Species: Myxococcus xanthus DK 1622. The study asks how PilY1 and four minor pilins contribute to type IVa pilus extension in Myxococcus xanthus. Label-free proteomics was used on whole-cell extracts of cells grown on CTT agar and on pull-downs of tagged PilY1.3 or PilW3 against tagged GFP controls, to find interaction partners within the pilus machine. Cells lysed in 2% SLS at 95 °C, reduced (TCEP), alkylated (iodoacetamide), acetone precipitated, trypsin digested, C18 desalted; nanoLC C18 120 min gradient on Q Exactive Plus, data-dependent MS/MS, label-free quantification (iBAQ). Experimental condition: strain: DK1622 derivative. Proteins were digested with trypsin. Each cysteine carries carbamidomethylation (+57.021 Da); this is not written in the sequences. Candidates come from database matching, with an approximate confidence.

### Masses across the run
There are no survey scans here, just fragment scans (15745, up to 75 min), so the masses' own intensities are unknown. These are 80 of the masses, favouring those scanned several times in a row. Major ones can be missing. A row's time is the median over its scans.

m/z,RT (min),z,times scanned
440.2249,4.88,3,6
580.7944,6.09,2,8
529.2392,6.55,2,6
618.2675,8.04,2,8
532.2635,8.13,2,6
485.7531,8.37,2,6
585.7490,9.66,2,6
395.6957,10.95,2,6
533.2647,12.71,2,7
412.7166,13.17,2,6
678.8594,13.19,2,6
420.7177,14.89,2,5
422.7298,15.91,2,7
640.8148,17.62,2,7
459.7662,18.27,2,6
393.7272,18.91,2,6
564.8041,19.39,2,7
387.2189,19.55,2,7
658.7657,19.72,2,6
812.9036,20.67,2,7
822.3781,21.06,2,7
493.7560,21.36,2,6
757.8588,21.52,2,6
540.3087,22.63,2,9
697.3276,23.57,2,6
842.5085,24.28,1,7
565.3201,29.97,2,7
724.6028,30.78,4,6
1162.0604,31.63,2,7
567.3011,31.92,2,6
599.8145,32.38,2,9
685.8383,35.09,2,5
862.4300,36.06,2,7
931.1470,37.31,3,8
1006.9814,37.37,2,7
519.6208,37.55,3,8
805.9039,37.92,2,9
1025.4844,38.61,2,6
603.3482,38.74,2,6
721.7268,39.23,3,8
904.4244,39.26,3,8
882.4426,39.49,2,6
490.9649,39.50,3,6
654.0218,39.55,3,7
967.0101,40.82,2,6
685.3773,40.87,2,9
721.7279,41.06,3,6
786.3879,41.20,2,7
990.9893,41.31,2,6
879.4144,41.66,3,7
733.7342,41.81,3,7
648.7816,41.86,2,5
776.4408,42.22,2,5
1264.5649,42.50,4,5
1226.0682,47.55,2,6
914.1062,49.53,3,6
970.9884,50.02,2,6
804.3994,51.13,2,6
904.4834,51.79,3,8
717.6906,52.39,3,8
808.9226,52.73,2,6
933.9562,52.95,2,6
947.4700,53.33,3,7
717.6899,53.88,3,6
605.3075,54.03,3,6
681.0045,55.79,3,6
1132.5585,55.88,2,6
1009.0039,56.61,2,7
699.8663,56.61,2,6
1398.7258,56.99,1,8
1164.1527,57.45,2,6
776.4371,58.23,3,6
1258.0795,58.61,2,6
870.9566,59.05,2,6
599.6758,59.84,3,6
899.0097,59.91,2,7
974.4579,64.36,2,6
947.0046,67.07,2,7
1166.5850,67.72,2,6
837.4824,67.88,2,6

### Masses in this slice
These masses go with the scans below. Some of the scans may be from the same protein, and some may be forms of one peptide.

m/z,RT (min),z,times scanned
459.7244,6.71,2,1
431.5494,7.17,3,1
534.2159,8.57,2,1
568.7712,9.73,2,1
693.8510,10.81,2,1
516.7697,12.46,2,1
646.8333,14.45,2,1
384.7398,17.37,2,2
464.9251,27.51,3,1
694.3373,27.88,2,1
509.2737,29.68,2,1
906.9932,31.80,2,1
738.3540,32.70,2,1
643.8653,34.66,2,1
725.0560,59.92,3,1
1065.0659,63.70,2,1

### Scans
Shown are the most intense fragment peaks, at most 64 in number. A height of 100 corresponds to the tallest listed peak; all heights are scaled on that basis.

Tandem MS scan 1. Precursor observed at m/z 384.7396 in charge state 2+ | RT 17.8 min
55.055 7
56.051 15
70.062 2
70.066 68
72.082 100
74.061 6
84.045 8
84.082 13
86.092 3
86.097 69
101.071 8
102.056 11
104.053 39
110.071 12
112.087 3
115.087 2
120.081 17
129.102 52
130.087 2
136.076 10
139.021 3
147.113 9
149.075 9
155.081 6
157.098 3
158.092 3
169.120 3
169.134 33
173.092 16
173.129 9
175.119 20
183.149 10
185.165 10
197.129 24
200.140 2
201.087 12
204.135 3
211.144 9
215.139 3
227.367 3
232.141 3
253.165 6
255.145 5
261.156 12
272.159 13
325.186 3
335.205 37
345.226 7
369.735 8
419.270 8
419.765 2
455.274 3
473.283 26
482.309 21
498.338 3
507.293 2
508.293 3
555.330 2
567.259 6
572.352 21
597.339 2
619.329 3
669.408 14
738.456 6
Leading candidate: VPVQLGR (confidence 0.99)
Protein: Efflux transporter, RND family, MFP subunit (MXAN_7147, Q1CWG3)
Peak assignments:
y1+ +R	175.12
y2+ +G	232.14
y3+ +L	345.23
y4+ +Q	473.28
y5+ +V	572.35
y6+ +P	669.41
y6++	335.21
b2+ +VP	197.13
y1-NH3+	158.09
y4-H2O+	455.27
y5-NH3+	555.33
a2+	169.13
int. PVQ	325.19
immonium P	70.07
immonium V	72.08
immonium Q-NH3	84.05
immonium L/I	86.10
immonium Q	101.07
immonium R-NH3	112.09

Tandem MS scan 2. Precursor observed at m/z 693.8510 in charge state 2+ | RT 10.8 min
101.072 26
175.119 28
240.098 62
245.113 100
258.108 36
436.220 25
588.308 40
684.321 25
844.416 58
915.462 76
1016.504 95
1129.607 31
Leading candidate: EQLTAQQGQVER (confidence 0.99)
Protein: Efflux transporter, RND family, MFP subunit (MXAN_7147, Q1CWG3)
Peak assignments:
y1+ +R	175.12
y5+	588.31
y8+ +AQQ	915.46
y9+ +T	1016.50
b2+ +EQ	258.11
b2-H2O+	240.10
immonium Q	101.07

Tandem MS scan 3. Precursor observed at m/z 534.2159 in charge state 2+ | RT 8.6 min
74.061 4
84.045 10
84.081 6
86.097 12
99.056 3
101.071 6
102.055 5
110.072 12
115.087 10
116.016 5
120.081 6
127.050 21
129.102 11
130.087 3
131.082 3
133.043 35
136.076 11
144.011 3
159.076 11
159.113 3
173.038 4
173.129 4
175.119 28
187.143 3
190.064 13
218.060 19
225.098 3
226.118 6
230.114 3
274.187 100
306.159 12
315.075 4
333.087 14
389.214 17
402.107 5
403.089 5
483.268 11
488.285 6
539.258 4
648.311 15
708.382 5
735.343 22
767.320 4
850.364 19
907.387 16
Leading candidate: CGDSCVDVR (confidence 0.99)
Protein: Lipoprotein (MXAN_6577, Q1CY24)
Peak assignments:
y1+ +R	175.12
y2+ +V	274.19
y3+ +D	389.21
y4+ +V	488.29
y5+ +C	648.31
y6+ +S	735.34
y7+ +D	850.36
y8+ +G	907.39
b2+ +CG	218.06
b3+ +D	333.09
b3-H2O+	315.08
b4-H2O+	402.11
a1+	133.04
a2+	190.06

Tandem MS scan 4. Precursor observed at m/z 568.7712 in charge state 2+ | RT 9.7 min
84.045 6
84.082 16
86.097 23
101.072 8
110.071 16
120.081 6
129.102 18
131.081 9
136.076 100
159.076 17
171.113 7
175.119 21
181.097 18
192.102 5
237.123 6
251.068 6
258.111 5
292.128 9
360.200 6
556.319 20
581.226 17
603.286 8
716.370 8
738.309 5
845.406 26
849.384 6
Leading candidate: YQELNEANR (confidence 0.99)
Protein: histidine kinase (MXAN_4640, Q1D3G7)
Peak assignments:
y1+ +R	175.12
y3+ +AN	360.20
y5+ +NE	603.29
y6+ +L	716.37
y7+ +E	845.41
b2+ +YQ	292.13
int. QE	258.11
immonium E-H2O	84.05
immonium L/I	86.10
immonium Q	101.07
immonium Y	136.08

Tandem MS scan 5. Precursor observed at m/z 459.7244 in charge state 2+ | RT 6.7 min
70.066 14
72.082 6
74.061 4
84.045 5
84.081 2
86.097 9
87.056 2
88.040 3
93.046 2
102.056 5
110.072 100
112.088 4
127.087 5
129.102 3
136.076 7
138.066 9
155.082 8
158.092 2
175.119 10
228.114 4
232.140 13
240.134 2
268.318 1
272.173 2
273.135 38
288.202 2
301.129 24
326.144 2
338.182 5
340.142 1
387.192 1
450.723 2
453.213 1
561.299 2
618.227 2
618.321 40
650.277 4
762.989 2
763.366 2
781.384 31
Leading candidate: HYGSLEGR (confidence 0.99)
Protein: UDP-glucose 6-dehydrogenase (MXAN_1048, Q1DDG4)
Peak assignments:
y1+ +R	175.12
y2+ +G	232.14
y5+ +SLE	561.30
y6+ +G	618.32
y7+ +Y	781.38
b2+ +HY	301.13
y1-NH3+	158.09
y7-H2O+	763.37
b3-H2O+	340.14
a2+	273.14
precursor-H2O++	450.72
immonium E-H2O	84.05
immonium L/I	86.10
immonium E	102.06
immonium H	110.07
immonium R-NH3	112.09
immonium Y	136.08

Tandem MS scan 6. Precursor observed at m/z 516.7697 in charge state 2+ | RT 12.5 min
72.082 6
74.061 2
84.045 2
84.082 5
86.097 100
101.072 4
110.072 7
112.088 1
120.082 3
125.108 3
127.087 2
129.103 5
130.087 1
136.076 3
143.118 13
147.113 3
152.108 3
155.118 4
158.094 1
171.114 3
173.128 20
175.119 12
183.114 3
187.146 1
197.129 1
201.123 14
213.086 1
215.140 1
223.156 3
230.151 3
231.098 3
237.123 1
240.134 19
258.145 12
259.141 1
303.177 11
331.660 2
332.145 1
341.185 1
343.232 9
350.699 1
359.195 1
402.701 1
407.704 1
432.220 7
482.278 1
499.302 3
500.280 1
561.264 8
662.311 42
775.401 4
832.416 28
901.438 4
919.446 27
Leading candidate: LSGITEEQR (confidence 0.99)
Protein: IF-2 protein (MXAN_5056, Q1D2B2)
Peak assignments:
y1+ +R	175.12
y2+ +Q	303.18
y3+ +E	432.22
y4+ +E	561.26
y5+ +T	662.31
y5++	331.66
y6+ +I	775.40
y7+ +G	832.42
y8+ +S	919.45
b2+ +LS	201.12
b3+ +G	258.15
y1-NH3+	158.09
y7-H2O++	407.70
y8-H2O+	901.44
b2-H2O+	183.11
b3-H2O+	240.13
a2+	173.13
a3+	230.15
int. GI-CO	143.12
int. GI	171.11
int. IT-CO	187.15
int. IT-H2O	197.13
int. TE-H2O	213.09
int. IT	215.14
int. TE	231.10
int. SGIT	359.20
immonium T	74.06
immonium E-H2O	84.05
immonium L/I	86.10
immonium Q	101.07
immonium R-NH3	112.09

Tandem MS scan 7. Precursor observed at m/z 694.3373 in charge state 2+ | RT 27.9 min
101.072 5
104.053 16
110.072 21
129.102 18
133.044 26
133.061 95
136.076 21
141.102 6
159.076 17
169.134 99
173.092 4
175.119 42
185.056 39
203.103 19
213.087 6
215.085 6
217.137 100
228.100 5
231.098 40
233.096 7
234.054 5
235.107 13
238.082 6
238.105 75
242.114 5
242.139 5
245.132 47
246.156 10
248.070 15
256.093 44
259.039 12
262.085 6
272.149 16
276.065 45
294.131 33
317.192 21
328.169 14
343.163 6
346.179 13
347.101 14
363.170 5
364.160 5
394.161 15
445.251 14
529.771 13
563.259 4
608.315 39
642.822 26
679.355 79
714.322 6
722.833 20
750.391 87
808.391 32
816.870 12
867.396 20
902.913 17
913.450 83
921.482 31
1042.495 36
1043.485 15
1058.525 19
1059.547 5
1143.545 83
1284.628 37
Leading candidate: LMTEYAAYQAAR (confidence 0.99)
Protein: Pilus biogenesis protein, TadE family (MXAN_4660, Q1D3E7)
Peak assignments:
y1+ +R	175.12
y2+ +A	246.16
y3+ +A	317.19
y4+ +Q	445.25
y5+ +Y	608.32
y6+ +A	679.36
y7+ +A	750.39
y8+ +Y	913.45
y9+ +E	1042.50
y10+ +T	1143.55
b2+ +LM	245.13
b3+ +T	346.18
b3-H2O+	328.17
a2+	217.14
int. TE-CO	203.10
int. TE-H2O	213.09
int. MT-H2O	215.09
int. TE	231.10
int. MT	233.10
int. YA	235.11
int. TEY	394.16
immonium Q	101.07
immonium M	104.05
immonium Y	136.08

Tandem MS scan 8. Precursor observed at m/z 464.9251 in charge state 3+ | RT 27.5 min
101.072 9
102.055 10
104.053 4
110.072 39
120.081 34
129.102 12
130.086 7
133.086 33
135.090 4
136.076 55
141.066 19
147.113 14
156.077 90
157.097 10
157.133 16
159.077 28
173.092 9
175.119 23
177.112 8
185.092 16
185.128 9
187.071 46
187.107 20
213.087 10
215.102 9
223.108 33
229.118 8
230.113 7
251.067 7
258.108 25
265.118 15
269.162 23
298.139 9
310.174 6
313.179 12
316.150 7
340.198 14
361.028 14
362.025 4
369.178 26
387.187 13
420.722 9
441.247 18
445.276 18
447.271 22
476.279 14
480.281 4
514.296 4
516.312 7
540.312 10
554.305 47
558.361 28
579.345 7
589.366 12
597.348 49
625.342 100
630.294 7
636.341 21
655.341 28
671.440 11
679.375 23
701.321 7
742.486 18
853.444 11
Leading candidate: RPVSNAIDVTALH (confidence 0.99)
Protein: Lipoprotein (MXAN_6577, Q1CY24)
Peak assignments:
y1+ +H	156.08
y2+ +L	269.16
y3+ +A	340.20
y4+ +T	441.25
y5+ +V	540.31
y6+ +D	655.34
b5+	554.31
b6+ +A	625.34
b8+ +ID	853.44
a6+	597.35
int. DVT-H2O	298.14
int. DVT	316.15
int. DVTA	387.19
immonium H	110.07
Further peaks fit a co-eluting peptide: GEALLAQVK, charge 2, m/z 464.78; its peaks: y1+ 147.11, b2+ 187.07, b3+ 258.11, y4+ 445.28, y5+ 558.36, y7+ 742.49

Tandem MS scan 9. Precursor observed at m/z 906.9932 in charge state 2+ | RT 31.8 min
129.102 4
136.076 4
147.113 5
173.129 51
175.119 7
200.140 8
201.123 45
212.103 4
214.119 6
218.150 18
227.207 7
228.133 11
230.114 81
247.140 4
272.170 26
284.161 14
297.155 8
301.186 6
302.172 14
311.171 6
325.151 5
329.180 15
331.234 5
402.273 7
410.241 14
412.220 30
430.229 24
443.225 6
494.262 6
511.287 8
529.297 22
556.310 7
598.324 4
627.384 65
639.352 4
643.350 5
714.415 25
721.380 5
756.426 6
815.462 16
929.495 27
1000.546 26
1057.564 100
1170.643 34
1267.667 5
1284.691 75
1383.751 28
Leading candidate: TVTQVNLGANTSPQALAK (confidence 0.99)
Protein: Lipoprotein (MXAN_6577, Q1CY24)
Peak assignments:
y1+ +K	147.11
y2+ +A	218.15
y3+ +L	331.23
y4+ +A	402.27
y6+ +PQ	627.38
y7+ +S	714.42
y8+ +T	815.46
y9+ +N	929.50
y10+ +A	1000.55
y11+ +G	1057.56
y12+ +L	1170.64
y13+ +N	1284.69
y14+ +V	1383.75
b2+ +TV	201.12
b3+ +T	302.17
b4+ +Q	430.23
b5+ +V	529.30
b6+ +N	643.35
b7+ +L	756.43
y1-H2O+	129.10
y2-H2O+	200.14
y13-NH3+	1267.67
b3-H2O+	284.16
b4-H2O+	412.22
b5-H2O+	511.29
a2+	173.13
int. TQ-H2O	212.10
int. VN	214.12
int. QV	228.13
int. TQ	230.11
int. PQA	297.16
int. VTQ-H2O	311.17
int. VTQ	329.18
int. PQAL	410.24
int. TQVN	443.23

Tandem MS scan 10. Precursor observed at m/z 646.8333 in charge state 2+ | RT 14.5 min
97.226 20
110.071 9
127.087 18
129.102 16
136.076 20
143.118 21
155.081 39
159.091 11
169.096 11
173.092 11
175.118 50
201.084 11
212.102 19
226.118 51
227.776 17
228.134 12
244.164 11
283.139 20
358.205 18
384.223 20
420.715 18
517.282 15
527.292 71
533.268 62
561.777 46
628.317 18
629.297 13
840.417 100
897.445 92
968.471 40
Leading candidate: AVGPAGPSEPSAPR (confidence 0.99)
Protein: LysM domain protein (MXAN_2062, Q1DAN2)
Peak assignments:
y1+ +R	175.12
y5+	527.29
y8+ +PSE	840.42
y8++	420.72
y9+ +G	897.45
y10+ +A	968.47
y11++ +P	533.27
y12++ +G	561.78
b3+ +AVG	228.13
a2+	143.12
int. GP-CO	127.09
int. GP	155.08
int. PA	169.10
int. GPA	226.12
int. GPAG	283.14

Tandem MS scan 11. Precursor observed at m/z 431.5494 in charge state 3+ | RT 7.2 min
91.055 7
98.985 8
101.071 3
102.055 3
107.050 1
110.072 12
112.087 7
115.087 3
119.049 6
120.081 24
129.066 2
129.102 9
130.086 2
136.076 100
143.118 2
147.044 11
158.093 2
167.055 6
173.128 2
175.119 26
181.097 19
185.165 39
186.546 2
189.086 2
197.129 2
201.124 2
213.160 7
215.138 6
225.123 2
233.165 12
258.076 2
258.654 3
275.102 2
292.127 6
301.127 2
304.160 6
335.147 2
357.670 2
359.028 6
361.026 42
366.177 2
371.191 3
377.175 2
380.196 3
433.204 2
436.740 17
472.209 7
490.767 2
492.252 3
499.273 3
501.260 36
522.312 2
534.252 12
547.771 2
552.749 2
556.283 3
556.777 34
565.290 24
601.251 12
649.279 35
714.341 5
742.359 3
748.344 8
Leading candidate: YQELNEANRR (confidence 0.99)
Protein: histidine kinase (MXAN_4640, Q1D3G7)
Peak assignments:
y1+ +R	175.12
y4++ +ANR	258.65
y6++ +NE	380.20
y7++ +L	436.74
y8++ +E	501.26
y9++ +Q	565.29
b2+ +YQ	292.13
b4+ +EL	534.25
y1-NH3+	158.09
y4-NH3+	499.27
y6-NH3+	742.36
y6-H2O++	371.19
y8-H2O++	492.25
y9-H2O++	556.28
y9-NH3++	556.78
b2-NH3+	275.10
immonium Q	101.07
immonium E	102.06
immonium R-NH3	112.09
immonium Y	136.08

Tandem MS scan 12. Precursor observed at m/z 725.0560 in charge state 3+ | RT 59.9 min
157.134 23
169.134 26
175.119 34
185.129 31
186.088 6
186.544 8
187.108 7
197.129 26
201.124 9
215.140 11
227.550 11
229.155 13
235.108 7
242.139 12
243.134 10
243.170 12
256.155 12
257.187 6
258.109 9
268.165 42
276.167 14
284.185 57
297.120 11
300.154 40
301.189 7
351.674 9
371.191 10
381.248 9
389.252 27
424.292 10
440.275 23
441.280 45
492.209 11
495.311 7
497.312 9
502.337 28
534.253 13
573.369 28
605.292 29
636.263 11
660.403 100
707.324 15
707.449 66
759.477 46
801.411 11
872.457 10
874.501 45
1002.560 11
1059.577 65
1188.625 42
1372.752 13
Leading candidate: LADAYAPVAIEGQDVSALLTR (confidence 0.99)
Protein: IF-2 protein (MXAN_5056, Q1D2B2)
Peak assignments:
y1+ +R	175.12
y2+ +T	276.17
y3+ +L	389.25
y4+ +L	502.34
y5+ +A	573.37
y6+ +S	660.40
y7+ +V	759.48
y8+ +D	874.50
y9+ +Q	1002.56
y10+ +G	1059.58
y11+ +E	1188.63
y13+ +AI	1372.75
b2+ +LA	185.13
b3+ +D	300.15
b4+ +A	371.19
b5+ +Y	534.25
b6+ +A	605.29
b8+ +PV	801.41
b9+ +A	872.46
a2+	157.13
int. PV-CO	169.13
int. GQ	186.09
int. VS	187.11
int. PV	197.13
int. LT	215.14
int. AY	235.11
int. IE	243.13
int. ADA	258.11
int. APV	268.17
int. PVAI	381.25

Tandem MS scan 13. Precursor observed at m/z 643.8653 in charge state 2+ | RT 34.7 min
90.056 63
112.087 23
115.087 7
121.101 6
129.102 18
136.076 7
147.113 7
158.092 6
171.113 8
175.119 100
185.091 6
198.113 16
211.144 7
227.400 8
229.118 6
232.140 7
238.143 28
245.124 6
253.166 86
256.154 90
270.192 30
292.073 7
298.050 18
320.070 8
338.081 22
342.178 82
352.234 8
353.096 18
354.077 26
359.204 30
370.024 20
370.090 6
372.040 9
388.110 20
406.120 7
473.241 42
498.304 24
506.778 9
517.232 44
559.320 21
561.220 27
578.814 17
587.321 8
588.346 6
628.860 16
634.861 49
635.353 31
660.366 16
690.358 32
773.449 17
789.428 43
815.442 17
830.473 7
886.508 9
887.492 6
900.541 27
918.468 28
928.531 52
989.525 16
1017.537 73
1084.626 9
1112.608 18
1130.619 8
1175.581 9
Leading candidate: LRVEVMSLPSR (confidence 0.98)
Protein: NADH dehydrogenase I, M subunit (MXAN_1081, Q1DDD2)
Peak assignments:
y1+ +R	175.12
y3+ +PS	359.20
y5+ +SL	559.32
y6+ +M	690.36
y7+ +V	789.43
y8+ +E	918.47
y9+ +V	1017.54
y10++ +R	587.32
b2+ +LR	270.19
b4+ +VE	498.30
b7+ +VMS	815.44
b8+ +L	928.53
b10+ +PS	1112.61
y1-NH3+	158.09
y2-NH3+	245.12
y3-NH3+	342.18
y10-NH3++	578.81
b2-NH3+	253.17
b3-NH3+	352.23
precursor-H2O++	634.86
precursor-NH3++	635.35
int. PS	185.09
int. LP	211.14
int. VE	229.12
immonium R-NH3	112.09

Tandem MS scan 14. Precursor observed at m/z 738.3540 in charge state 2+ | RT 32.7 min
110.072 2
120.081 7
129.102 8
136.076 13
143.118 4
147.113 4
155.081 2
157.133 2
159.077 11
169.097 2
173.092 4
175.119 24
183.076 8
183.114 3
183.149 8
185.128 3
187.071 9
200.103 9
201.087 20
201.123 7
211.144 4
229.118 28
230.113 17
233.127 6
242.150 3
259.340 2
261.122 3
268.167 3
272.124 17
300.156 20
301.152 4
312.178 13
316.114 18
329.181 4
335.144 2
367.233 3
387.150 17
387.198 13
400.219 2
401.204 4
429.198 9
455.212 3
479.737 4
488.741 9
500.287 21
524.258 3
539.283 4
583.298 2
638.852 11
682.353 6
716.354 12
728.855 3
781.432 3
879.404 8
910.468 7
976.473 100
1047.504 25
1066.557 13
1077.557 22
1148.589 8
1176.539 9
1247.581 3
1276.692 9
Leading candidate: LDAEAPYTDLPDR (confidence 0.99)
Protein: Uncharacterized protein (MXAN_1613, Q1DBV8)
Peak assignments:
y1+ +R	175.12
y3+ +PD	387.20
y4+ +L	500.29
y6+ +TD	716.35
y8+ +PY	976.47
y8++	488.74
y9+ +A	1047.50
y9++	524.26
y10+ +E	1176.54
y11+ +A	1247.58
b2+ +LD	229.12
b3+ +A	300.16
b4+ +E	429.20
y8-H2O++	479.74
a2+	201.12
a4+	401.20
int. DA-CO	159.08
int. AP	169.10
int. AE-CO	173.09
int. AE-H2O	183.08
int. LP-CO	183.15
int. DA	187.07
int. AE	201.09
int. LP	211.14
int. PY-CO	233.13
int. PY	261.12
int. AEA	272.12
int. DAE	316.11
int. DAEA	387.15
immonium Y	136.08

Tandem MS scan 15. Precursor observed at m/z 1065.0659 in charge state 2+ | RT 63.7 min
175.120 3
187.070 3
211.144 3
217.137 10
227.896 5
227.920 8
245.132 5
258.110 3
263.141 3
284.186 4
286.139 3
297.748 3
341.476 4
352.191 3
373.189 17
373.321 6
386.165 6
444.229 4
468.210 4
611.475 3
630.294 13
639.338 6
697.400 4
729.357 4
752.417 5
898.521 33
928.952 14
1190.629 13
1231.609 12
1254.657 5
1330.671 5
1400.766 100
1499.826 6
Leading candidate: MLQAGEVPIYEPGLEELIK (confidence 0.90)
Protein: UDP-glucose 6-dehydrogenase (MXAN_1048, Q1DDG4)
Peak assignments:
y8+	898.52
y10+ +YE	1190.63
y12+ +PI	1400.77
y13+ +V	1499.83
b2+ +ML	245.13
b3+ +Q	373.19
b4+ +A	444.23
b6+ +GE	630.29
b7+ +V	729.36
b11+	1231.61
a2+	217.14
int. GE	187.07
int. PI	211.14
int. AGE	258.11
int. GEV	286.14
int. QAGE	386.17
int. PGLEEL	639.34

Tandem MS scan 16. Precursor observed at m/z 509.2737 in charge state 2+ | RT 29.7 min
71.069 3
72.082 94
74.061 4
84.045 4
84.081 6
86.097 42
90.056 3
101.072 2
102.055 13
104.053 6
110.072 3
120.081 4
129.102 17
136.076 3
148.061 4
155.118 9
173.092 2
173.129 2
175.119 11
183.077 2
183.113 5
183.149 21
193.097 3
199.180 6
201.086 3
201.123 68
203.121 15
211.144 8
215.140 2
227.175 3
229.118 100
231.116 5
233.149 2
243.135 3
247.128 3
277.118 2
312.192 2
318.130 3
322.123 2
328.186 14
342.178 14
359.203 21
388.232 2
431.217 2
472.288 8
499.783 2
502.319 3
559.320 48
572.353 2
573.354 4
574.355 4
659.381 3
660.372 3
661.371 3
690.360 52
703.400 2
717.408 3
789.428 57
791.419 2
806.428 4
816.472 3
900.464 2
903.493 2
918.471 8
Against scan 13, the neutral mass is about 269.18 Da lighter. Shared peaks include that scan's y1+, y3+, y5+, y6+, y7+ and y8+. Moved by the same mass: scan 13's b4+ to 229.12 (b2+ here).
Leading candidate: VEVMSLPSR (confidence 0.99)
Protein: NADH dehydrogenase I, M subunit (MXAN_1081, Q1DDD2)
Peak assignments:
y1+ +R	175.12
y3+ +PS	359.20
y4+ +L	472.29
y5+ +S	559.32
y6+ +M	690.36
y7+ +V	789.43
y8+ +E	918.47
b2+ +VE	229.12
b3+ +V	328.19
y3-NH3+	342.18
y8-H2O+	900.46
a2+	201.12
int. LP-CO	183.15
int. VM-CO	203.12
int. LP	211.14
int. VM	231.12
immonium V	72.08
immonium E-H2O	84.05
immonium L/I	86.10
immonium E	102.06
immonium M	104.05

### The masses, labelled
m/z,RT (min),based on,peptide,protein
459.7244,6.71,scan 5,HYGSLEGR,UDP-glucose 6-dehydrogenase (Q1DDG4)
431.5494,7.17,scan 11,YQELNEANRR,histidine kinase (Q1D3G7)
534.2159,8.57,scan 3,CGDSCVDVR,Lipoprotein (Q1CY24)
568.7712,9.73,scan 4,YQELNEANR,histidine kinase (Q1D3G7)
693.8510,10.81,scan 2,EQLTAQQGQVER,"Efflux transporter, RND family, MFP subunit (Q1CWG3)"
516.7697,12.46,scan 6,LSGITEEQR,IF-2 protein (Q1D2B2)
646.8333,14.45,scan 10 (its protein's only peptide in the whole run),AVGPAGPSEPSAPR,LysM domain protein (Q1DAN2) (rests on one peptide)
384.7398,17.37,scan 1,VPVQLGR,"Efflux transporter, RND family, MFP subunit (Q1CWG3)"
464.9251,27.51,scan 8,RPVSNAIDVTALH,Lipoprotein (Q1CY24)
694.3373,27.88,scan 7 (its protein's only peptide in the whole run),LMTEYAAYQAAR,"Pilus biogenesis protein, TadE family (Q1D3E7) (rests on one peptide)"
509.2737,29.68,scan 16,VEVMSLPSR,"NADH dehydrogenase I, M subunit (Q1DDD2)"
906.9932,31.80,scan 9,TVTQVNLGANTSPQALAK,Lipoprotein (Q1CY24)
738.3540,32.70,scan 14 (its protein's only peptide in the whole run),LDAEAPYTDLPDR,Uncharacterized protein (Q1DBV8) (rests on one peptide)
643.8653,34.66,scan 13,LRVEVMSLPSR,"NADH dehydrogenase I, M subunit (Q1DDD2)"
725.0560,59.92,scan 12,LADAYAPVAIEGQDVSALLTR,IF-2 protein (Q1D2B2)
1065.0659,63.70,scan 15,MLQAGEVPIYEPGLEELIK,UDP-glucose 6-dehydrogenase (Q1DDG4)

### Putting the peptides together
- Scans 1 and 2: 2 peptides of Efflux transporter, RND family, MFP subunit (MXAN_7147, Q1CWG3). These scans cover residues 204-215 and 373-379 of its 414 residues.
- Scans 3, 8 and 9: 3 peptides of Lipoprotein (MXAN_6577, Q1CY24). These scans cover residues 127-135, 275-292 and 526-538 of its 538 residues.
- Scans 4 and 11: 2 peptides of histidine kinase (MXAN_4640, Q1D3G7). These scans cover residues 310-319 of its 836 residues.
- Scans 5 and 15: 2 peptides of UDP-glucose 6-dehydrogenase (MXAN_1048, Q1DDG4). These scans cover residues 38-56 and 304-311 of its 432 residues.
- Scans 6 and 12: 2 peptides of IF-2 protein (MXAN_5056, Q1D2B2). These scans cover residues 115-135 and 180-188 of its 317 residues.
- Scans 13 and 16: 2 peptides of NADH dehydrogenase I, M subunit (MXAN_1081, Q1DDD2). These scans cover residues 544-554 of its 577 residues.